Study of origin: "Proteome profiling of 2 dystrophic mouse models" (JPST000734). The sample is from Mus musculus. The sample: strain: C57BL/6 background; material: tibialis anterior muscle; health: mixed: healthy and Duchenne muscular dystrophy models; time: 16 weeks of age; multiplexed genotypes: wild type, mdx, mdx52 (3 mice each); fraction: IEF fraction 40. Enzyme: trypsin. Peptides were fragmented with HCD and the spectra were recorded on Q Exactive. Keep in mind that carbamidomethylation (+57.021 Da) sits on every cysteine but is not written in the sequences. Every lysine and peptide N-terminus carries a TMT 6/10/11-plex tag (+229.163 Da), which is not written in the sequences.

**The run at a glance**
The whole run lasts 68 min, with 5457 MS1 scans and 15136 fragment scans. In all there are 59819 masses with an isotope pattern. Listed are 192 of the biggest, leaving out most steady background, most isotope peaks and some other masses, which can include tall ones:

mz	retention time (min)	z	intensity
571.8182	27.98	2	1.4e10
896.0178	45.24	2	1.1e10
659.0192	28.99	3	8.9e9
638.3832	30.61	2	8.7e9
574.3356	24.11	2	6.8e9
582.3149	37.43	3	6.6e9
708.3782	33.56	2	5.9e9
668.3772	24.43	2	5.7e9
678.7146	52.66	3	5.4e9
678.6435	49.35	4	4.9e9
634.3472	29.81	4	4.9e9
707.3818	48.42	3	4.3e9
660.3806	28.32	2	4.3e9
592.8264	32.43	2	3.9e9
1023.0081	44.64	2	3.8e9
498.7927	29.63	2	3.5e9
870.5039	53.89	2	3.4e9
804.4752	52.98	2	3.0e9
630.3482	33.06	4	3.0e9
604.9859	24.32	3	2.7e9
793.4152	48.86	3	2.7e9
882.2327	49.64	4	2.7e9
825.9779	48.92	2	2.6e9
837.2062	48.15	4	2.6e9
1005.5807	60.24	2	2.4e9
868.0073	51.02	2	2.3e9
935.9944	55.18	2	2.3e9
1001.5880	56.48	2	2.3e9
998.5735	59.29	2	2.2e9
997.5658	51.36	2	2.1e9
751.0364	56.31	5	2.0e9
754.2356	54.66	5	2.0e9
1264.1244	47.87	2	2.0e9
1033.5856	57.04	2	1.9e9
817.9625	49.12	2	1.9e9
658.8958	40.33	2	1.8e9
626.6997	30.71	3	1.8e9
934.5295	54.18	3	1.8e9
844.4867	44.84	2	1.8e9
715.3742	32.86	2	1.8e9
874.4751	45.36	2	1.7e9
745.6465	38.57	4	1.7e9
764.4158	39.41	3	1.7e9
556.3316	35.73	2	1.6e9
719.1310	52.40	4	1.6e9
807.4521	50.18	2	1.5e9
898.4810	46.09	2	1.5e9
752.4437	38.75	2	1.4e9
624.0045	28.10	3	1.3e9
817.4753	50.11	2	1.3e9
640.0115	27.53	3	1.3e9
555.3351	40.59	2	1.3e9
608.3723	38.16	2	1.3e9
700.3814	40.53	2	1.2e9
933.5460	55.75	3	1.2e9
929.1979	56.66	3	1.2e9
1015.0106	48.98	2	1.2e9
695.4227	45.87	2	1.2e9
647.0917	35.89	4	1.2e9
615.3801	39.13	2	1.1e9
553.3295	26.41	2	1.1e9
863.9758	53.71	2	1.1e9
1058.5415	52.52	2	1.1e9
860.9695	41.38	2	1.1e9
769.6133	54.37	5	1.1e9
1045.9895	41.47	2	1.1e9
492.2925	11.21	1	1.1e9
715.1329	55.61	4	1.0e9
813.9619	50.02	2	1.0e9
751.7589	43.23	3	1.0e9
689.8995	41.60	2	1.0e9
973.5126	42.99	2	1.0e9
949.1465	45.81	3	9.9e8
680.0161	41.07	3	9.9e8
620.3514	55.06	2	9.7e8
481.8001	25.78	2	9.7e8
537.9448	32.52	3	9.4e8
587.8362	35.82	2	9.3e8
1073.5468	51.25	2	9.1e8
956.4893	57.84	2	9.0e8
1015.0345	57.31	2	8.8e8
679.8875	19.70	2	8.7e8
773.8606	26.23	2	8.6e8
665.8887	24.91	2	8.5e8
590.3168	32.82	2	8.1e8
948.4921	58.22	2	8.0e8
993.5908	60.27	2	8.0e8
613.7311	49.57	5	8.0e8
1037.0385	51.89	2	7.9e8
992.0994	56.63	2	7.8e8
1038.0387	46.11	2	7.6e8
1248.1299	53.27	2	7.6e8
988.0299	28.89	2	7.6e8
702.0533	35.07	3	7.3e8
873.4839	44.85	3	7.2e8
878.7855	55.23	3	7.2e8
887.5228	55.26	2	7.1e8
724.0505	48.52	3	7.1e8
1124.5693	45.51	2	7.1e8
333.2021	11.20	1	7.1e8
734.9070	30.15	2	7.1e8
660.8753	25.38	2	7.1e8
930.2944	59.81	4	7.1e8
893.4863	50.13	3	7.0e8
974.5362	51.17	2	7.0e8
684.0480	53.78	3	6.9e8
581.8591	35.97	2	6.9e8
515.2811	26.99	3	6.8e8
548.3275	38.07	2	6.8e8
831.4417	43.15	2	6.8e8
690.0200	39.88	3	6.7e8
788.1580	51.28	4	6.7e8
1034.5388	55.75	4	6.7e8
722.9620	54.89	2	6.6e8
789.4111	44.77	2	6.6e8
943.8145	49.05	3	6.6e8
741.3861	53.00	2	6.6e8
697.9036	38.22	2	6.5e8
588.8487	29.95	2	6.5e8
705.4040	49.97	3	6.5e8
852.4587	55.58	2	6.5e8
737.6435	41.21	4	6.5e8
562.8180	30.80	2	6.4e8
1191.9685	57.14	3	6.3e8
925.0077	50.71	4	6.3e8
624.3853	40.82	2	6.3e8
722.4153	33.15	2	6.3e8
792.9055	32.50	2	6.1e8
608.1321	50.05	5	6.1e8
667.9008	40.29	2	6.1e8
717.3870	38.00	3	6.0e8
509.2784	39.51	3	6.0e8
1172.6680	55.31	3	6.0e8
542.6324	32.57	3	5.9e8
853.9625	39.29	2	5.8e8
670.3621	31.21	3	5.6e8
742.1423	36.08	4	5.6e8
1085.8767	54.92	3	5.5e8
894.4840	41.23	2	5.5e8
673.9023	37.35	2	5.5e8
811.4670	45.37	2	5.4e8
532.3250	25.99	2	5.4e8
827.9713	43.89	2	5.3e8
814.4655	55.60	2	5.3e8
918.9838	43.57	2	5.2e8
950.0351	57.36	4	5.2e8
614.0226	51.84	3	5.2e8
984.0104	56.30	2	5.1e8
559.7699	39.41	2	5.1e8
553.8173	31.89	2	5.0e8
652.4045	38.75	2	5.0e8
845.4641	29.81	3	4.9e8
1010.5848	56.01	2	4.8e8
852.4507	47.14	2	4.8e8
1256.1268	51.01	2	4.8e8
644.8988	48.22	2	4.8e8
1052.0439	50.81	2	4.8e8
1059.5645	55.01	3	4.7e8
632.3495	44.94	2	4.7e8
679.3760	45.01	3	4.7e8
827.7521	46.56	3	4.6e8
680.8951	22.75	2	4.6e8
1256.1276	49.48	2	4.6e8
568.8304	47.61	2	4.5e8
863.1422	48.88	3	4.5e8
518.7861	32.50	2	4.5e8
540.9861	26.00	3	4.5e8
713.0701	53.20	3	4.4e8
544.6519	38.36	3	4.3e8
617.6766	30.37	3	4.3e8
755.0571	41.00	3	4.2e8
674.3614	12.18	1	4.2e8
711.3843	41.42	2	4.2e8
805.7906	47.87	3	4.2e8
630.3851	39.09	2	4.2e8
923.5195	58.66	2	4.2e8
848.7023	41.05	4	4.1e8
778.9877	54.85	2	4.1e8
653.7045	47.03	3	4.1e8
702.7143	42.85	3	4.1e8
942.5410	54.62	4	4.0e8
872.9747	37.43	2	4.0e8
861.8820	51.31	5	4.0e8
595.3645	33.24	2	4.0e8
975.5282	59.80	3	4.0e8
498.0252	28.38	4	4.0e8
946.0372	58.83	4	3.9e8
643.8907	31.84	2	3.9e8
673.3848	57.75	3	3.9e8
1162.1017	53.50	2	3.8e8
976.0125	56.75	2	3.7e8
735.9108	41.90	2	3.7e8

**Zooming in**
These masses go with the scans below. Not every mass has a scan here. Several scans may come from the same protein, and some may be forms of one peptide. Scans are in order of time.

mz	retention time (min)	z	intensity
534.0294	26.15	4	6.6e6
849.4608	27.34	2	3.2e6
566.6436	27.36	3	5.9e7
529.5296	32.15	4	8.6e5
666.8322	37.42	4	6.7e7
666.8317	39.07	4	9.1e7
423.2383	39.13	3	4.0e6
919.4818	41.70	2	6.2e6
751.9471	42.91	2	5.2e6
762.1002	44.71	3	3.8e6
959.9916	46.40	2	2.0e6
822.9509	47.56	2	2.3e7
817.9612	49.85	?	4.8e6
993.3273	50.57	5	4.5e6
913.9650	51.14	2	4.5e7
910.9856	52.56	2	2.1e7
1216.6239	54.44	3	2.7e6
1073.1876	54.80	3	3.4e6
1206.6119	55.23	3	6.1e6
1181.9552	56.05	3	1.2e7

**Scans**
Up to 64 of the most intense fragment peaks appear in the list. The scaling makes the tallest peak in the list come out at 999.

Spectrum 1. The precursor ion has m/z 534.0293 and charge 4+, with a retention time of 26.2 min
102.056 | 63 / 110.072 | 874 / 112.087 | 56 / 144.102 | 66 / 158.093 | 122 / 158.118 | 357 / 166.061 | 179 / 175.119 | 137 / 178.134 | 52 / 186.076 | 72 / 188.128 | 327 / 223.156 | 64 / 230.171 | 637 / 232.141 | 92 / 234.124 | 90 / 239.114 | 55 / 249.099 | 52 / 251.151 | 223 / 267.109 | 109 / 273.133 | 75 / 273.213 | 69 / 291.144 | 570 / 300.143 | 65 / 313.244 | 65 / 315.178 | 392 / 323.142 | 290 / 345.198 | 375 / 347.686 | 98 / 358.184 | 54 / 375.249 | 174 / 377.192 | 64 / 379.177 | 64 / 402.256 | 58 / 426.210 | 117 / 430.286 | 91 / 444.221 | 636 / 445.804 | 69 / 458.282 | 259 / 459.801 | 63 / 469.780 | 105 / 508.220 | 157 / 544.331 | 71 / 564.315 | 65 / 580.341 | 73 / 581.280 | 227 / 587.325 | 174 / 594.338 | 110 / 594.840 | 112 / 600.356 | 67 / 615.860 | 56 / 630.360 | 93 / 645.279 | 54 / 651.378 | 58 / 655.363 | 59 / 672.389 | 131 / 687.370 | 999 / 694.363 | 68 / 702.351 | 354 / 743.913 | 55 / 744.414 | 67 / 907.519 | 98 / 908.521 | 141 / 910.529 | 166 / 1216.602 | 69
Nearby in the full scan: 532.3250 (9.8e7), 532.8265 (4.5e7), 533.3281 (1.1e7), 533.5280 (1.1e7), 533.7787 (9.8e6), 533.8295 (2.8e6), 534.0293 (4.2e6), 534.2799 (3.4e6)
Peptide: DIEDQKADIHEM(+15.99)GR picked at isotope +2
Reliability: confident, 99%
What each peak is:
- 175.12: y1
- 232.14: y2
- 379.18: y3
- 508.22: y4
- 645.28: y5
- 323.14: y5(2+)
- 345.20: b1
- 458.28: b2
- 587.33: b3
- 702.35: b4
- 594.34: b6(2+)
- 687.37: b8(2+)
- 743.91: b9(2+)
- 158.09: y1-NH3
- 315.18: y3-CH4SO
- 444.22: y4-CH4SO
- 581.28: y5-CH4SO
- 291.14: y5-CH4SO(2+)
- 694.36: y6-CH4SO
- 430.29: a2
- 544.33: KAD internal
- 672.39: DQKA internal
- 102.06: immonium E
- 110.07: immonium H
- 112.09: immonium R-NH3
- 230.17: whole tag
- 594.84: b6(2+)+i
- 744.41: b9(2+)+i

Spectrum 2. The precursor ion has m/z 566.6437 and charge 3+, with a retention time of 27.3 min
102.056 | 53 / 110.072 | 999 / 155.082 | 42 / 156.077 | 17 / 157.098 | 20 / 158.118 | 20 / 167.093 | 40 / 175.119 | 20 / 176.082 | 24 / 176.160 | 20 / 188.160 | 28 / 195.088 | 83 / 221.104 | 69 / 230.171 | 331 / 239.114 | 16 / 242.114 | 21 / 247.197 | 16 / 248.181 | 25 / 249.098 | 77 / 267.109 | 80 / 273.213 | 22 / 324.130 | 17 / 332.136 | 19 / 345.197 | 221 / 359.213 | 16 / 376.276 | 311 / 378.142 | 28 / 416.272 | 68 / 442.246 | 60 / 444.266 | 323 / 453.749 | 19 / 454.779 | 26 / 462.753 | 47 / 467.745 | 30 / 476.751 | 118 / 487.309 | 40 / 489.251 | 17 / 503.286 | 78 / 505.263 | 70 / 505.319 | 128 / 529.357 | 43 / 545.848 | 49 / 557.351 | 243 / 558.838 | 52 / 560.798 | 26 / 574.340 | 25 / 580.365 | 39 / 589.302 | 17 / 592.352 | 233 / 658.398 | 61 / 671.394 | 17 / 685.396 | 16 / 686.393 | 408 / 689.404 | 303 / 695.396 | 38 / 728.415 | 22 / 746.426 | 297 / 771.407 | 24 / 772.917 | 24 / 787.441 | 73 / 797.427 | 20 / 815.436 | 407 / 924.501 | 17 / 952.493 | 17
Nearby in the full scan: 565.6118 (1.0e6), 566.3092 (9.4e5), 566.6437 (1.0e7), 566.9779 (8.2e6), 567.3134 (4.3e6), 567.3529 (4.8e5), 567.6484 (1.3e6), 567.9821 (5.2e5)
Peptide: DVIEEHGPSEK
Reliability: confident, 99%
What each peak is:
- 376.28: y1
- 505.32: y2
- 592.35: y3
- 689.40: y4
- 746.43: y5
- 442.25: y6(2+)
- 345.20: b1
- 444.27: b2
- 557.35: b3
- 686.39: b4
- 815.44: b5
- 952.49: b6
- 476.75: b6(2+)
- 505.26: b7(2+)
- 487.31: y2-H2O
- 574.34: y3-H2O
- 671.39: y4-H2O
- 728.42: y5-H2O
- 797.43: b5-H2O
- 467.75: b6-H2O(2+)
- 416.27: a2
- 529.36: a3
- 658.40: a4
- 787.44: a5
- 924.50: a6
- 155.08: GP internal
- 167.09: HG-CO internal
- 195.09: HG internal
- 239.11: EH-CO internal
- 242.11: GPS internal
- 249.10: EH-H2O internal
- 267.11: EH internal
- 324.13: EHG internal
- 102.06: immonium E
- 110.07: immonium H
- 230.17: whole tag

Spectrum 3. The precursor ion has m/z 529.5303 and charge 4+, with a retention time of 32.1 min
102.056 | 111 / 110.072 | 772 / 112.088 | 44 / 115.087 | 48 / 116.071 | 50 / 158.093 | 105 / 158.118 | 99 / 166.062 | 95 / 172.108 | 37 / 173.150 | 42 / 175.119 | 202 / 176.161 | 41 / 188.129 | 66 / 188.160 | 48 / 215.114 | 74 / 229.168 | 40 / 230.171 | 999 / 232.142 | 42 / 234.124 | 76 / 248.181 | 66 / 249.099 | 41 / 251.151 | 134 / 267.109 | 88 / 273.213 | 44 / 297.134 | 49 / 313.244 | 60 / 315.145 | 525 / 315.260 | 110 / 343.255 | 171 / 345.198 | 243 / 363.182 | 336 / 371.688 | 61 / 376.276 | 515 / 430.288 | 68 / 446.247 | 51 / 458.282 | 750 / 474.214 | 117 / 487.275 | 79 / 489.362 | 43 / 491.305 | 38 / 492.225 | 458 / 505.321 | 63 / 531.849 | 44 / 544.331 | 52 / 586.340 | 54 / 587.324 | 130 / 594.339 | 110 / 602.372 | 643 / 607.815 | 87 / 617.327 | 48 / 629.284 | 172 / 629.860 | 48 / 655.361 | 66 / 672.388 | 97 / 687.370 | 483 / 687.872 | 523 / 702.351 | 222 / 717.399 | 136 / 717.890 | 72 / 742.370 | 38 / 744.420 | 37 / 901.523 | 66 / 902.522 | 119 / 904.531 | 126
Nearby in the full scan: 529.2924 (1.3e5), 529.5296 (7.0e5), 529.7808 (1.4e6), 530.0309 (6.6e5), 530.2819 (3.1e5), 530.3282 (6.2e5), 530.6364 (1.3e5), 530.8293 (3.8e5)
Peptide: DIEDQKADIHEMGR
Reliability: confident, 99%
What each peak is:
- 175.12: y1
- 232.14: y2
- 363.18: y3
- 492.23: y4
- 629.28: y5
- 315.15: y5(2+)
- 742.37: y6
- 371.69: y6(2+)
- 345.20: b1
- 458.28: b2
- 587.32: b3
- 702.35: b4
- 594.34: b6(2+)
- 629.86: b7(2+)
- 687.37: b8(2+)
- 158.09: y1-NH3
- 215.11: y2-NH3
- 474.21: y4-H2O
- 430.29: a2
- 249.10: HE-H2O internal
- 251.15: IH internal
- 267.11: HE internal
- 544.33: KAD internal
- 672.39: DQKA internal
- 102.06: immonium E
- 110.07: immonium H
- 112.09: immonium R-NH3
- 230.17: whole tag
- 687.87: b8(2+)+i

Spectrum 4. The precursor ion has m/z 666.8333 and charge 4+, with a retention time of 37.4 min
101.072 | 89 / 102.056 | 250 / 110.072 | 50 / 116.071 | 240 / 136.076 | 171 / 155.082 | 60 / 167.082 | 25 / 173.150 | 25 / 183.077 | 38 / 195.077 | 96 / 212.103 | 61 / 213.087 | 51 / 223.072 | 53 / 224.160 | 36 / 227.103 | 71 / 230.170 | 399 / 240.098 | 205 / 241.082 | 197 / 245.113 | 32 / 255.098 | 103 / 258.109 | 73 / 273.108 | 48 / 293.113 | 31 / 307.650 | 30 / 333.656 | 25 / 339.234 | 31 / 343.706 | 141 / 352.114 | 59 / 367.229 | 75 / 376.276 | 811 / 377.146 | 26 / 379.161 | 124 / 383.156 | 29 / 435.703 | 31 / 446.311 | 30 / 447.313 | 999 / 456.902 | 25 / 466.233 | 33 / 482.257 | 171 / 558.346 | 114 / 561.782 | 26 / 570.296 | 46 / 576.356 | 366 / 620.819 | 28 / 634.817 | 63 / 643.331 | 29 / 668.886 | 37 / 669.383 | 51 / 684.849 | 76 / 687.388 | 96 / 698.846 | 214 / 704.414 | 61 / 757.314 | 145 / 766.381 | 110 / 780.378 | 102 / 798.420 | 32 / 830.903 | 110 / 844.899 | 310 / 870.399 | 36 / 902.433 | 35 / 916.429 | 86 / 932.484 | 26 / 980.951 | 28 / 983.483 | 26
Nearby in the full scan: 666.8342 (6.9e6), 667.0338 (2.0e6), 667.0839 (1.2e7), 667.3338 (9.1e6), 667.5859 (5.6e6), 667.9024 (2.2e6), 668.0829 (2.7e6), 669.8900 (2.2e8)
Peptide: no confident match

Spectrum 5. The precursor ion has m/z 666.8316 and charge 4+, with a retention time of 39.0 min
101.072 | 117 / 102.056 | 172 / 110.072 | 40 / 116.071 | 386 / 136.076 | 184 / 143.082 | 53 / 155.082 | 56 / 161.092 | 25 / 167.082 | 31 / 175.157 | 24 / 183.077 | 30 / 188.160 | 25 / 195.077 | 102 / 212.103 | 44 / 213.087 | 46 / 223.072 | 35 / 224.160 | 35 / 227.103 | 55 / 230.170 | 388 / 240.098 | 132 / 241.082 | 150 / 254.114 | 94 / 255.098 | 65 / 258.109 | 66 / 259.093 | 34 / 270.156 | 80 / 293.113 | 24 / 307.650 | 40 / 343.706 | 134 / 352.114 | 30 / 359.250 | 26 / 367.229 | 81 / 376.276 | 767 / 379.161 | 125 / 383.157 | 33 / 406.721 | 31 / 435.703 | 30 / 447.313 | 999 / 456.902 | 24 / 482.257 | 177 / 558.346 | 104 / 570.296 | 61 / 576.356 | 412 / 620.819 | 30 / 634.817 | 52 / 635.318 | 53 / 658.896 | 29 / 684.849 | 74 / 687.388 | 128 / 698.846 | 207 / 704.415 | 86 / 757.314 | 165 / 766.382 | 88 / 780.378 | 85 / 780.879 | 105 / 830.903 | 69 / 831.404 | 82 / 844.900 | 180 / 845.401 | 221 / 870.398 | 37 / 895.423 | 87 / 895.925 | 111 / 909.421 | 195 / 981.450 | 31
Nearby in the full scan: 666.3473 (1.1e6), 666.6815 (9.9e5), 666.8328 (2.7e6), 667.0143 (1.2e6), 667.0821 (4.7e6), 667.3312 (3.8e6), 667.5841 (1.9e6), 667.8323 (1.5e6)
Peptide: none found

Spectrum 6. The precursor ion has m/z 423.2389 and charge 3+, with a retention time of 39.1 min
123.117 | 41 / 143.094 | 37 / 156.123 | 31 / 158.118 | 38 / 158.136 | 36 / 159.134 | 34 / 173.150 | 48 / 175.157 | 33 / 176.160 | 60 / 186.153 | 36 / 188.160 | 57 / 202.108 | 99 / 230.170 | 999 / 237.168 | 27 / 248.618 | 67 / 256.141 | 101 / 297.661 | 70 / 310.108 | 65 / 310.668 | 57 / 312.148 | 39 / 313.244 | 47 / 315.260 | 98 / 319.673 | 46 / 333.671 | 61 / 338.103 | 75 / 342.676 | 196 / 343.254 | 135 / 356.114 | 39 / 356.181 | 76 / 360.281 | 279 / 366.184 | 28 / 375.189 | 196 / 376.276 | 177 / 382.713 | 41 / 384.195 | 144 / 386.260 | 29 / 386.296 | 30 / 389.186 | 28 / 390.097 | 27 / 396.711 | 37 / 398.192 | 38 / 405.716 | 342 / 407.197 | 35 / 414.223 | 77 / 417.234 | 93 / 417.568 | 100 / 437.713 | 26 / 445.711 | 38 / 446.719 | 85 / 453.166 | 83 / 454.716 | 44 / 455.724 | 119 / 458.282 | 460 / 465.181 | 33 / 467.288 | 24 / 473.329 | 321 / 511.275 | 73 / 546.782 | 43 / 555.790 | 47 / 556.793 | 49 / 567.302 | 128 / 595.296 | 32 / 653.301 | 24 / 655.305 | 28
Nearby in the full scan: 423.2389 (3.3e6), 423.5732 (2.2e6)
Peptide: LDVAEPK and a calcium ion in place of two protons (+37.947 Da), position not fixed by the fragments
Reliability: fairly confident, 90%
What each peak is:
- 376.28: y1
- 473.33: y2
- 237.17: y2(2+)
- 356.18: y4(2+)
- 405.72: y5(2+)
- 343.25: b1
- 458.28: b2
- 312.15: y3-NH3(2+)
- 396.71: y5-H2O(2+)
- 454.72: y6-NH3(2+)
- 315.26: a1
- 417.23: prec-H2O(3+)
- 338.10: VAE(+37.95) internal
- 230.17: whole tag
- 417.57: prec-H2O(3+)+i

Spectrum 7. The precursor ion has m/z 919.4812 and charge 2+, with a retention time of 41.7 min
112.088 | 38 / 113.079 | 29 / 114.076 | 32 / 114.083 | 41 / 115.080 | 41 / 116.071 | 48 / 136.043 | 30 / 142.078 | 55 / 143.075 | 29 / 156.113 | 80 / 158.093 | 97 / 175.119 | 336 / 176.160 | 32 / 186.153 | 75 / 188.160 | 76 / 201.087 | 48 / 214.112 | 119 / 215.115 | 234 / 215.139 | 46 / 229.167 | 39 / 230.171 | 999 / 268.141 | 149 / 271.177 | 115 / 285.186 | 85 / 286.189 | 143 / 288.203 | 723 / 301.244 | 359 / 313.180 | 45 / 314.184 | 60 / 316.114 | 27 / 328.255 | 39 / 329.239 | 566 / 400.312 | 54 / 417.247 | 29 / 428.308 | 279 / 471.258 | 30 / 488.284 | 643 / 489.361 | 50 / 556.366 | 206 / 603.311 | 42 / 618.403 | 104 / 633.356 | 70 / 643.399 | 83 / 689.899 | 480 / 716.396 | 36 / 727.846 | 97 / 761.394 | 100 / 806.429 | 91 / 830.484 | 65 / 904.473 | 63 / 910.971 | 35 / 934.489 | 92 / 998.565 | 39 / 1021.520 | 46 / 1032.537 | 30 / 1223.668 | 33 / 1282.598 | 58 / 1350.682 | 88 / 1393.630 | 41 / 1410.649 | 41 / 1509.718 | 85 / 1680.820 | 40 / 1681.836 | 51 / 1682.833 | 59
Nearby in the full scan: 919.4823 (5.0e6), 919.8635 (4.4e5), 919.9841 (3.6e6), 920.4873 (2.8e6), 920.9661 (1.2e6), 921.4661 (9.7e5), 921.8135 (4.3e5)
Peptide: VVETM(+15.99)Q(+0.98)STLDAEIR
Reliability: doubtful, 30%
What each peak is:
- 175.12: y1
- 288.20: y2
- 417.25: y3
- 488.28: y4
- 603.31: y5
- 716.40: y6
- 904.47: y8
- 1410.65: y12
- 1509.72: y13
- 329.24: b1
- 428.31: b2
- 158.09: y1-NH3
- 271.18: y2-NH3
- 471.26: y4-NH3
- 1393.63: y12-NH3
- 301.24: a1
- 400.31: a2
- 910.97: prec-NH3(2+)
- 201.09: AE internal
- 215.14: TL internal
- 316.11: DAE internal
- 112.09: immonium R-NH3
- 230.17: whole tag

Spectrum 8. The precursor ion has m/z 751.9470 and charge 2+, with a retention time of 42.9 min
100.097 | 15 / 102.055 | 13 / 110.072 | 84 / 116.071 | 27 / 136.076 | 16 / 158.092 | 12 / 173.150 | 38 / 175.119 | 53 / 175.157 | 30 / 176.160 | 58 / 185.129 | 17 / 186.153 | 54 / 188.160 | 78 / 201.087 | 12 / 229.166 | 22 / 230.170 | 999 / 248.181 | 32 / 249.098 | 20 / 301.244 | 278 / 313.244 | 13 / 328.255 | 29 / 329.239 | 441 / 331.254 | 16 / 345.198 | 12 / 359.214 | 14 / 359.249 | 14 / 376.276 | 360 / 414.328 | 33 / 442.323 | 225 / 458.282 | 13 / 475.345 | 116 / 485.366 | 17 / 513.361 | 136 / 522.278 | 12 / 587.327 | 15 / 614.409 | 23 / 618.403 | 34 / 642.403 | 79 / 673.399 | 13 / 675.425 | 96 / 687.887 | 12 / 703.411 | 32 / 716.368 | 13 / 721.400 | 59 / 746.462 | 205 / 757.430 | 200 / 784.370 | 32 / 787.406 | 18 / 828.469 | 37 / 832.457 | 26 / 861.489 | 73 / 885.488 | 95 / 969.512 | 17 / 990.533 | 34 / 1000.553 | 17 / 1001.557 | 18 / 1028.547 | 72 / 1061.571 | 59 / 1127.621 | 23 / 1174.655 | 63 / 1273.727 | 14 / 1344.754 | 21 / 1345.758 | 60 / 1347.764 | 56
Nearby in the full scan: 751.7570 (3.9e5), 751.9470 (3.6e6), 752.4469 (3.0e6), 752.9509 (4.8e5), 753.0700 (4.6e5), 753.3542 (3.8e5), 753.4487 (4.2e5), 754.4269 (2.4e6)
Peptide: VLAEDAGE(+14.02)VK
Reliability: fairly confident, 90%
What each peak is:
- 376.28: y1
- 475.35: y2
- 618.40: y3
- 675.43: y4
- 746.46: y5
- 861.49: y6
- 990.53: y7
- 1061.57: y8
- 1174.66: y9
- 329.24: b1
- 442.32: b2
- 513.36: b3
- 642.40: b4
- 757.43: b5
- 828.47: b6
- 885.49: b7
- 1028.55: b8
- 1127.62: b9
- 359.25: y1-NH3
- 522.28: y8-H2O(2+)
- 301.24: a1
- 414.33: a2
- 485.37: a3
- 614.41: a4
- 1000.55: a8
- 185.13: LA internal
- 201.09: AE internal
- 102.06: immonium E
- 230.17: whole tag
- 1001.56: a8+i

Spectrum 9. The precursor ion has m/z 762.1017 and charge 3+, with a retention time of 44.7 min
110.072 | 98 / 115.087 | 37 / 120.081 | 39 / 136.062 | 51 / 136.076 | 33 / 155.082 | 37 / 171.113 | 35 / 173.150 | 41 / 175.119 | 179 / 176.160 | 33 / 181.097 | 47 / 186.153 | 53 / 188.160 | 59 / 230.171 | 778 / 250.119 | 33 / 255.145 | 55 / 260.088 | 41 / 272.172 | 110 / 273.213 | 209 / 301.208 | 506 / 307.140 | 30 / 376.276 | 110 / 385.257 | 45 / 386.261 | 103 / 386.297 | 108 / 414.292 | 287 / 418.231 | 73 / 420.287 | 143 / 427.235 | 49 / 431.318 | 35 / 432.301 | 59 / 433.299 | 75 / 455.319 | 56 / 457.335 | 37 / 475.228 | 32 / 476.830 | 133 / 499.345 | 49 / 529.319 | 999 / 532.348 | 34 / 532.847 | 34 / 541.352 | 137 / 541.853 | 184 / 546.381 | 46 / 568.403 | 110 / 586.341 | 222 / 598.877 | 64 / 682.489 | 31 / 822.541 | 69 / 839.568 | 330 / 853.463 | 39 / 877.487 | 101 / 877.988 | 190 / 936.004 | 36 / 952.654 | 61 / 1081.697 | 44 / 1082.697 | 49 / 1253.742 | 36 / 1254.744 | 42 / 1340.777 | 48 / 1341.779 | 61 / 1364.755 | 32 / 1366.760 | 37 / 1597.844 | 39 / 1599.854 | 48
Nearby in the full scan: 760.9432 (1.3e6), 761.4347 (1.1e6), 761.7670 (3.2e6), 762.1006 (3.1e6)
Peptide: AIN(+0.98)GPTSASGDEIPKLPR picked at isotope +2
Reliability: fairly confident, 90%
What each peak is:
- 175.12: y1
- 272.17: y2
- 385.26: y3
- 839.57: y5
- 420.29: y5(2+)
- 952.65: y6
- 476.83: y6(2+)
- 1081.70: y7
- 541.35: y7(2+)
- 1253.74: y9
- 1340.78: y10
- 877.49: y15(2+)
- 301.21: b1
- 414.29: b2
- 529.32: b3
- 586.34: b4
- 255.15: y2-NH3
- 822.54: y5-NH3
- 532.35: y7-H2O(2+)
- 853.46: b7-H2O
- 273.21: a1
- 386.30: a2
- 155.08: GP internal
- 260.09: SGD internal
- 455.32: PK internal
- 568.40: IPK internal
- 230.17: whole tag
- 532.85: y7-H2O(2+)+i
- 541.85: y7(2+)+i
- 877.99: y15(2+)+i
- 1082.70: y7+i
- 1254.74: y9+i
- 1341.78: y10+i

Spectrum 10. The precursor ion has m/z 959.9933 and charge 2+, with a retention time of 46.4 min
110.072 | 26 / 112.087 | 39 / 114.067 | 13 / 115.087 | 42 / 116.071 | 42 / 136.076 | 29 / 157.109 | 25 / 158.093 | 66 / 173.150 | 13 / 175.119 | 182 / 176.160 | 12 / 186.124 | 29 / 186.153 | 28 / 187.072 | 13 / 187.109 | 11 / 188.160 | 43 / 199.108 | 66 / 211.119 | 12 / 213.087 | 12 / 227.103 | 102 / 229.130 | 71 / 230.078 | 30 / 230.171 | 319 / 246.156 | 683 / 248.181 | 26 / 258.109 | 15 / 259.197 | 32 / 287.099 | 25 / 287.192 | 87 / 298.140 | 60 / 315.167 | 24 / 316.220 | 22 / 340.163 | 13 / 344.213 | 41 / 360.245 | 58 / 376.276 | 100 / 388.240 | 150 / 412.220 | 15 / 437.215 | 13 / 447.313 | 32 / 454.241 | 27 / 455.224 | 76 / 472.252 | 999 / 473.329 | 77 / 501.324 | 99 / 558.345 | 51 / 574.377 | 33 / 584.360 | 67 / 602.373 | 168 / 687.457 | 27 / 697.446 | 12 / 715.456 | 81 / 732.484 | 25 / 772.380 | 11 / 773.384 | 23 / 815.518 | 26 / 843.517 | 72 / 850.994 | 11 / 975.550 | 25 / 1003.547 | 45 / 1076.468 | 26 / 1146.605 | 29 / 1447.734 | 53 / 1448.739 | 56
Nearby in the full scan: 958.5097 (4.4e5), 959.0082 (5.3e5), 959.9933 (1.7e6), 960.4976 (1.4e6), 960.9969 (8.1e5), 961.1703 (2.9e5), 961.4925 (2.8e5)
Peptide: GTLTLQCE(+14.02)VSDPEAR
Reliability: fairly confident, 90%
What each peak is:
- 175.12: y1
- 246.16: y2
- 472.25: y4
- 773.38: y7
- 1076.47: y9
- 287.19: b1
- 388.24: b2
- 501.32: b3
- 602.37: b4
- 715.46: b5
- 843.52: b6
- 1003.55: b7
- 1146.61: b8
- 1447.73: b11
- 157.11: y1-H2O
- 158.09: y1-NH3
- 229.13: y2-NH3
- 454.24: y4-H2O
- 455.22: y4-NH3
- 584.36: b4-H2O
- 697.45: b5-H2O
- 259.20: a1
- 360.25: a2
- 473.33: a3
- 574.38: a4
- 687.46: a5
- 815.52: a6
- 975.55: a7
- 187.11: VS internal
- 199.11: PE-CO internal
- 213.09: DP internal
- 227.10: PE internal
- 298.14: PEA internal
- 112.09: immonium R-NH3
- 230.17: whole tag
- 1448.74: b11+i

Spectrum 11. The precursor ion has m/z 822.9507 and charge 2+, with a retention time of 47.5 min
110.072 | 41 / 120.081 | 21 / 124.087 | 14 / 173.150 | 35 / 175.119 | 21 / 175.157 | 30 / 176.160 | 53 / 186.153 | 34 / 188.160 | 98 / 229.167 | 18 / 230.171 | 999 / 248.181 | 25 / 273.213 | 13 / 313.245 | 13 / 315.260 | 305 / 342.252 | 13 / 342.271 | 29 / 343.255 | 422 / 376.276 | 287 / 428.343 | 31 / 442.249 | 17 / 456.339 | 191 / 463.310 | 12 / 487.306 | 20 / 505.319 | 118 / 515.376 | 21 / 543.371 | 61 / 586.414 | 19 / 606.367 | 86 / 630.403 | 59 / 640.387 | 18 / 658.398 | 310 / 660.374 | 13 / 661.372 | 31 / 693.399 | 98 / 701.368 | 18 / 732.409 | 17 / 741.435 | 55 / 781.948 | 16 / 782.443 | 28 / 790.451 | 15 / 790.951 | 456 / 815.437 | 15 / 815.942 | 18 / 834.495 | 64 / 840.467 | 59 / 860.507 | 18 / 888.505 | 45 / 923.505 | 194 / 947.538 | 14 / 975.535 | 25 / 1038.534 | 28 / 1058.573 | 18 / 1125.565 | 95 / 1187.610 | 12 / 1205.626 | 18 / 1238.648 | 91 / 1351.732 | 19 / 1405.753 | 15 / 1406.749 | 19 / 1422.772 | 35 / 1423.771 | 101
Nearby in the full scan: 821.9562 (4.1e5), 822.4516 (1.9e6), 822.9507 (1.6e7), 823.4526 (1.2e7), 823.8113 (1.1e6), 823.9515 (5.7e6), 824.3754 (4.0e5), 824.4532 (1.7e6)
Peptide: ILSDM(+15.99)FSTEK
Reliability: confident, 99%
What each peak is:
- 376.28: y1
- 505.32: y2
- 606.37: y3
- 693.40: y4
- 840.47: y5
- 343.26: b1
- 456.34: b2
- 543.37: b3
- 658.40: b4
- 487.31: y2-H2O
- 923.51: y6-CH4SO
- 1038.53: y7-CH4SO
- 1125.57: y8-CH4SO
- 1238.65: y9-CH4SO
- 640.39: b4-H2O
- 741.44: b5-CH4SO
- 888.51: b6-CH4SO
- 975.54: b7-CH4SO
- 1205.63: b9-CH4SO
- 315.26: a1
- 428.34: a2
- 515.38: a3
- 630.40: a4
- 790.95: prec-CH4SO(2+)
- 120.08: immonium F
- 230.17: whole tag

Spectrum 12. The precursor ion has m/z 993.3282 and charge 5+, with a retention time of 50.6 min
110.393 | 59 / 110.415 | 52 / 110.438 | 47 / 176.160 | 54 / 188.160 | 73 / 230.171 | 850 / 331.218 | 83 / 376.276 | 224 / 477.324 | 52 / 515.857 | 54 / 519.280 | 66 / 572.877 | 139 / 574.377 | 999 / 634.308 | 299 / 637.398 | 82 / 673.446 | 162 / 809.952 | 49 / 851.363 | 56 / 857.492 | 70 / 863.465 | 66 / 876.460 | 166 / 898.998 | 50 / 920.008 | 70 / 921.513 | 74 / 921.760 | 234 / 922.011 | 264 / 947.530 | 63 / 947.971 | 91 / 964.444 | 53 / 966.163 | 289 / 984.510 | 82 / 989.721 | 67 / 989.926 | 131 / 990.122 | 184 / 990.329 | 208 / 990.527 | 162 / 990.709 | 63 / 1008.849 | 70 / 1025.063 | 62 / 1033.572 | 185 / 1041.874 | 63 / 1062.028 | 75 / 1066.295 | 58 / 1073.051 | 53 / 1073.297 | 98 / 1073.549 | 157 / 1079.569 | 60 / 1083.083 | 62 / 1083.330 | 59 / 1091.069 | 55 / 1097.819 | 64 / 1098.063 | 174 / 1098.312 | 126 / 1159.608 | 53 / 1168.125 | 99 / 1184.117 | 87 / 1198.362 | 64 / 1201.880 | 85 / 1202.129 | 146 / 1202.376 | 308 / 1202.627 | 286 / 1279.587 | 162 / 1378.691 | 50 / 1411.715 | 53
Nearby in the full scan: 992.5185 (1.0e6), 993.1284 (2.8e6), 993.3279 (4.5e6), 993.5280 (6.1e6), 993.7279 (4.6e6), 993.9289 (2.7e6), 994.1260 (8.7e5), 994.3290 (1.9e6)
Peptide: TGMDCGLSLDEEKVEFKPGDQVICYEENKVPTK picked at isotope +1
Reliability: confident, 99%
What each peak is:
- 376.28: y1
- 477.32: y2
- 574.38: y3
- 673.45: y4
- 515.86: y5(2+)
- 572.88: y6(2+)
- 637.40: y7(2+)
- 863.47: y10(2+)
- 920.01: y11(2+)
- 1033.57: y13(2+)
- 1168.13: y16(2+)
- 331.22: b1
- 519.28: b3
- 634.31: b4
- 851.36: b6
- 964.44: b7
- 1279.59: b10
- 947.97: b13(2+)
- 1062.03: b15(2+)
- 876.46: b17(3+)
- 966.16: b20(3+)
- 1008.85: b21(3+)
- 1041.87: b22(3+)
- 1079.57: b23(3+)
- 1025.06: y13-NH3(2+)
- 1159.61: y16-NH3(2+)
- 989.72: prec-NH3(5+)
- 230.17: whole tag
- 989.93: prec-NH3(5+)+i
- 990.12: prec-NH3(5+)+2i
- 990.33: prec-NH3(5+)+3i

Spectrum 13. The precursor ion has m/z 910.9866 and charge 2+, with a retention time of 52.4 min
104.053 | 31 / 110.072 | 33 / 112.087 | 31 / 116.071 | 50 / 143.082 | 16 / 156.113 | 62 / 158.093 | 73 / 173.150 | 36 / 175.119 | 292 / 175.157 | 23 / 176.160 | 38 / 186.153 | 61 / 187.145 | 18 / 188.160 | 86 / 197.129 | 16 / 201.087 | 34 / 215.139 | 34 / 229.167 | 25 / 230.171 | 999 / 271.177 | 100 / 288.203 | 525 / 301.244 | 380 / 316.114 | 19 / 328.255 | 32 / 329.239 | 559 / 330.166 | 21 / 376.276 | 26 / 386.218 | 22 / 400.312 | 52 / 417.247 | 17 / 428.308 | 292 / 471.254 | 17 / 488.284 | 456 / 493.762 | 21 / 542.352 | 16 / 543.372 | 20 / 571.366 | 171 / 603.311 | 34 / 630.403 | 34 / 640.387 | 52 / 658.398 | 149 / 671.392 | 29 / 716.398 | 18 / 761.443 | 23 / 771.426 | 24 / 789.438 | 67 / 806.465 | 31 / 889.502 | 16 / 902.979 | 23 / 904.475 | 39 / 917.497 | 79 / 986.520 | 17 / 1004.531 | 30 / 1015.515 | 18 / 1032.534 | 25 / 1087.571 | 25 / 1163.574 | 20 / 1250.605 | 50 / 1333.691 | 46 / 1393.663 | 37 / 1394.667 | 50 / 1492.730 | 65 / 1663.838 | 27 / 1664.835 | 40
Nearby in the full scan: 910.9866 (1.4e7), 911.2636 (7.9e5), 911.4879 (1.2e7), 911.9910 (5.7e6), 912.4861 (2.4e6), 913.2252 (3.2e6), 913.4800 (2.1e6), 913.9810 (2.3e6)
Peptide: VVETMQSTLDAEIR
Reliability: confident, 99%
What each peak is:
- 175.12: y1
- 288.20: y2
- 417.25: y3
- 488.28: y4
- 603.31: y5
- 716.40: y6
- 904.48: y8
- 1032.53: y9
- 1163.57: y10
- 1393.66: y12
- 1492.73: y13
- 329.24: b1
- 428.31: b2
- 658.40: b4
- 789.44: b5
- 917.50: b6
- 1004.53: b7
- 1333.69: b10
- 158.09: y1-NH3
- 271.18: y2-NH3
- 471.25: y4-NH3
- 1015.52: y9-NH3
- 640.39: b4-H2O
- 771.43: b5-H2O
- 986.52: b7-H2O
- 1087.57: b8-H2O
- 301.24: a1
- 400.31: a2
- 630.40: a4
- 761.44: a5
- 889.50: a6
- 187.15: TL-CO internal
- 197.13: TL-H2O internal
- 201.09: AE internal
- 215.14: TL internal
- 316.11: DAE internal
- 330.17: VET internal
- 104.05: immonium M
- 112.09: immonium R-NH3
- 230.17: whole tag
- 1394.67: y12+i

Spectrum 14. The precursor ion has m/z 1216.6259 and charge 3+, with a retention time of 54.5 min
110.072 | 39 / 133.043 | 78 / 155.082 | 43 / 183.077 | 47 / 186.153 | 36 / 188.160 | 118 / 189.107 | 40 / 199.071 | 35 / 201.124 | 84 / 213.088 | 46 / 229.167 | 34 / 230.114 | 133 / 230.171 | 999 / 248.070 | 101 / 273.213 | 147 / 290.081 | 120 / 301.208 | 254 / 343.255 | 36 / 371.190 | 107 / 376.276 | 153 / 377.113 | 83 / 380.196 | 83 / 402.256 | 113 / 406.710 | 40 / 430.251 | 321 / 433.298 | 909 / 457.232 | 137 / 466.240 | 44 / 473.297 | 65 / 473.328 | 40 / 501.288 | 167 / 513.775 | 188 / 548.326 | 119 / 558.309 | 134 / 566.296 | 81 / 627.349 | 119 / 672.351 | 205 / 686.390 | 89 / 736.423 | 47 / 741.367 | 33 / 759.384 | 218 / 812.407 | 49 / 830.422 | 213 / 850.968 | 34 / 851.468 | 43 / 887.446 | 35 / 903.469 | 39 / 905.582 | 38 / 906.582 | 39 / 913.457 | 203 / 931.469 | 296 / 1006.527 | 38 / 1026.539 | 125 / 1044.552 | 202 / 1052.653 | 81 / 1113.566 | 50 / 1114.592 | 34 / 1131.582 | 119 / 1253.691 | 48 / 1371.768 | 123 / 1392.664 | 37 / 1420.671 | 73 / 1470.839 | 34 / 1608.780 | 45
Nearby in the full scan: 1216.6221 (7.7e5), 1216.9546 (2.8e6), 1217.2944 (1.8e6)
Peptide: AEAGNSATLSCEVTQAQTEVTW(+31.99)FKDGK
Reliability: fairly confident, 90%
What each peak is:
- 376.28: y1
- 433.30: y2
- 548.33: y3
- 905.58: y4
- 1052.65: y5
- 1371.77: y7
- 686.39: y7(2+)
- 1470.84: y8
- 850.97: y10(2+)
- 301.21: b1
- 430.25: b2
- 501.29: b3
- 558.31: b4
- 672.35: b5
- 759.38: b6
- 830.42: b7
- 931.47: b8
- 1044.55: b9
- 1131.58: b10
- 1420.67: b12
- 1253.69: y6-NH3
- 627.35: y6-NH3(2+)
- 741.37: b6-H2O
- 812.41: b7-H2O
- 913.46: b8-H2O
- 1026.54: b9-H2O
- 1113.57: b10-H2O
- 273.21: a1
- 402.26: a2
- 473.30: a3
- 903.47: a8
- 1392.66: a12
- 201.12: LS internal
- 230.11: TQ internal
- 248.07: SC internal
- 290.08: CE internal
- 377.11: SCE internal
- 133.04: immonium C(cam)
- 230.17: whole tag
- 851.47: y10(2+)+i
- 906.58: y4+i

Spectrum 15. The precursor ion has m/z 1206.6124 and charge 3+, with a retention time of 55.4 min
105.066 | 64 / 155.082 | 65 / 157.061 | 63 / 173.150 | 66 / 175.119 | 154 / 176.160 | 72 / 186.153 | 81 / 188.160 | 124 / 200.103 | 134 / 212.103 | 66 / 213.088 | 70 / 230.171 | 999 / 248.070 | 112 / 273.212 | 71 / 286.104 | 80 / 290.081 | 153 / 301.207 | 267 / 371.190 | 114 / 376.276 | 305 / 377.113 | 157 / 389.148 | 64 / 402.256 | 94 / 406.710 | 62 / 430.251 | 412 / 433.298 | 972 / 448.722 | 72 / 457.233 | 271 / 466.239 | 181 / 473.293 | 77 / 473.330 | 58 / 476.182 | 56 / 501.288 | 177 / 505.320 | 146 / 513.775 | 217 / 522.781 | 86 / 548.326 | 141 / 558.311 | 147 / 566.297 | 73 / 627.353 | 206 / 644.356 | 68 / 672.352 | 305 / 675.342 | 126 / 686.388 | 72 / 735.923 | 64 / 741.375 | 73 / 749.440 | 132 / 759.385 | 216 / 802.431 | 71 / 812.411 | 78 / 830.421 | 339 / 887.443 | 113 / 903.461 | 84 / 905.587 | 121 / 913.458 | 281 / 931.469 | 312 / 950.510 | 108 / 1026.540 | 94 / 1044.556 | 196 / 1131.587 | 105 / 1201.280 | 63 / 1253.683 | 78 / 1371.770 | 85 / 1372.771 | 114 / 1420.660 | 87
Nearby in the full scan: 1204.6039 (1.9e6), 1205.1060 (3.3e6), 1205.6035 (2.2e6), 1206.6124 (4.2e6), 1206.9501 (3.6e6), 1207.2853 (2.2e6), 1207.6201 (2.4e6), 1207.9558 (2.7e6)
Peptide: AEAGNSATLSCEVAQAQTEVTW(+31.99)FKDGK
Reliability: fairly confident, 85%
What each peak is:
- 376.28: y1
- 433.30: y2
- 548.33: y3
- 905.59: y4
- 1371.77: y7
- 686.39: y7(2+)
- 735.92: y8(2+)
- 950.51: y12(2+)
- 301.21: b1
- 430.25: b2
- 501.29: b3
- 558.31: b4
- 672.35: b5
- 759.39: b6
- 830.42: b7
- 931.47: b8
- 1044.56: b9
- 1131.59: b10
- 1420.66: b12
- 627.35: y6-NH3(2+)
- 741.38: b6-H2O
- 812.41: b7-H2O
- 913.46: b8-H2O
- 1026.54: b9-H2O
- 273.21: a1
- 402.26: a2
- 473.29: a3
- 644.36: a5
- 802.43: a7
- 200.10: AQ internal
- 248.07: SC internal
- 290.08: CE internal
- 377.11: SCE internal
- 389.15: CEV internal
- 476.18: SCEV internal
- 230.17: whole tag
- 1372.77: y7+i

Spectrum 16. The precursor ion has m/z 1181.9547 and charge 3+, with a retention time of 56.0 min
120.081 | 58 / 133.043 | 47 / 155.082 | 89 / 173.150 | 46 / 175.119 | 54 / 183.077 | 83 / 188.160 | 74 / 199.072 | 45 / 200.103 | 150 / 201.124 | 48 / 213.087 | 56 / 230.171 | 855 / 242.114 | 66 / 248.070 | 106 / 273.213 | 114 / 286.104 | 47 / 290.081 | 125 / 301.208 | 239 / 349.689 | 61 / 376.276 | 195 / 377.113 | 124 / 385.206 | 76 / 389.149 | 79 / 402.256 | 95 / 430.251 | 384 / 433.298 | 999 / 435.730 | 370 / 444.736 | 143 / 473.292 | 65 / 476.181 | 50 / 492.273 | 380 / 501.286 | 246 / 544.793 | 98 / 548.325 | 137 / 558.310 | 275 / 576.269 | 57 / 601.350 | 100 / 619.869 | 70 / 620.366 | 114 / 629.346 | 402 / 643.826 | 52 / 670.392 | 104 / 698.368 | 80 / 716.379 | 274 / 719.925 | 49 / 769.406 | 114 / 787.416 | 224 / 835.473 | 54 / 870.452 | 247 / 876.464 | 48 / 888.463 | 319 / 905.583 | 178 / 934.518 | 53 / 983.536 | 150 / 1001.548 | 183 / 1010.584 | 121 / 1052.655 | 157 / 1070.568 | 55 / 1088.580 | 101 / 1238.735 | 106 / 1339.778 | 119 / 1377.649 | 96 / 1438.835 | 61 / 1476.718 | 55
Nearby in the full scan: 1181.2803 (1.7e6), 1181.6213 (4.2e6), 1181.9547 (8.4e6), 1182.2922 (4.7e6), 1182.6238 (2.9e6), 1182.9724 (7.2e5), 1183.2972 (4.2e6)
Peptide: AEAGASATLSCEVAQAQTEVTWFKDGK picked at isotope +1
Reliability: confident, 98%
What each peak is:
- 376.28: y1
- 433.30: y2
- 548.33: y3
- 905.58: y4
- 1052.66: y5
- 1238.74: y6
- 619.87: y6(2+)
- 1339.78: y7
- 670.39: y7(2+)
- 1438.84: y8
- 719.93: y8(2+)
- 934.52: y12(2+)
- 301.21: b1
- 430.25: b2
- 501.29: b3
- 558.31: b4
- 629.35: b5
- 716.38: b6
- 787.42: b7
- 888.46: b8
- 1001.55: b9
- 1088.58: b10
- 1377.65: b12
- 1476.72: b13
- 698.37: b6-H2O
- 769.41: b7-H2O
- 870.45: b8-H2O
- 983.54: b9-H2O
- 1070.57: b10-H2O
- 273.21: a1
- 402.26: a2
- 473.29: a3
- 601.35: a5
- 200.10: AQ internal
- 201.12: LS internal
- 248.07: SC internal
- 290.08: CE internal
- 377.11: SCE internal
- 389.15: CEV internal
- 476.18: SCEV internal
- 120.08: immonium F
- 133.04: immonium C(cam)
- 230.17: whole tag
- 620.37: y6(2+)+i

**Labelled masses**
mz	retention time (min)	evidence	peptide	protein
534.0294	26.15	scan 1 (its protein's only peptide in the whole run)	DIEDQKADIHEM(+15.99)GR picked at isotope +2	Ppp2r3a (rests on one peptide)
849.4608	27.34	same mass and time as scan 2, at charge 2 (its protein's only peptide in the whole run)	DVIEEHGPSEK	Fxr1 (rests on one peptide)
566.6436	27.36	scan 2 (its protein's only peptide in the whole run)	DVIEEHGPSEK	Fxr1 (rests on one peptide)
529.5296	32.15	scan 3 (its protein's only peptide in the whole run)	DIEDQKADIHEMGR	Ppp2r3a (rests on one peptide)
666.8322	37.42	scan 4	not assigned	-
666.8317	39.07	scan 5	not assigned	-
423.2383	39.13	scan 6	LDVAEPK plus a calcium ion in place of two protons (+37.947 Da), site not determined	Obscn
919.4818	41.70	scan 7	VVETM(+15.99)Q(+0.98)STLDAEIR (only a guess)	Myh8, if the peptide is right
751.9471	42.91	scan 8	VLAEDAGE(+14.02)VK	Obscn
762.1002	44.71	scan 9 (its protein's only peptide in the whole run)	AIN(+0.98)GPTSASGDEIPKLPR picked at isotope +2	Fxr1 (rests on one peptide)
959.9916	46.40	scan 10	GTLTLQCE(+14.02)VSDPEAR	Obscn
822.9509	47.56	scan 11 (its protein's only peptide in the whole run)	ILSDM(+15.99)FSTEK	Ces1c (rests on one peptide)
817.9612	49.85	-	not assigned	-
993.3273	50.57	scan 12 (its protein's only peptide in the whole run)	TGMDCGLSLDEEKVEFKPGDQVICYEENKVPTK picked at isotope +1	Mtif2 (rests on one peptide)
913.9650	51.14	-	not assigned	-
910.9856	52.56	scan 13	VVETMQSTLDAEIR	Myh8
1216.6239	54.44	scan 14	AEAGNSATLSCEVTQAQTEVTW(+31.99)FKDGK	Obscn
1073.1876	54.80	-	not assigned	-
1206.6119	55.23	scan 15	AEAGNSATLSCEVAQAQTEVTW(+31.99)FKDGK	Obscn
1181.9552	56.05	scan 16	AEAGASATLSCEVAQAQTEVTWFKDGK picked at isotope +1	Obscn

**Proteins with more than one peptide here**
- Scans 2 and 9: 2 peptides of RNA-binding protein FXR1 (Fxr1, Q61584). These scans cover residues 624-652 of its 677 residues.
- Scans 6, 8, 10, 14, 15 and 16: 6 peptides of Obscurin (Obscn, A2AAJ9). These scans cover residues 875-901, 946-952, 967-993, 1243-1269, 2694-2703 and 3094-3108 of its 8886 residues.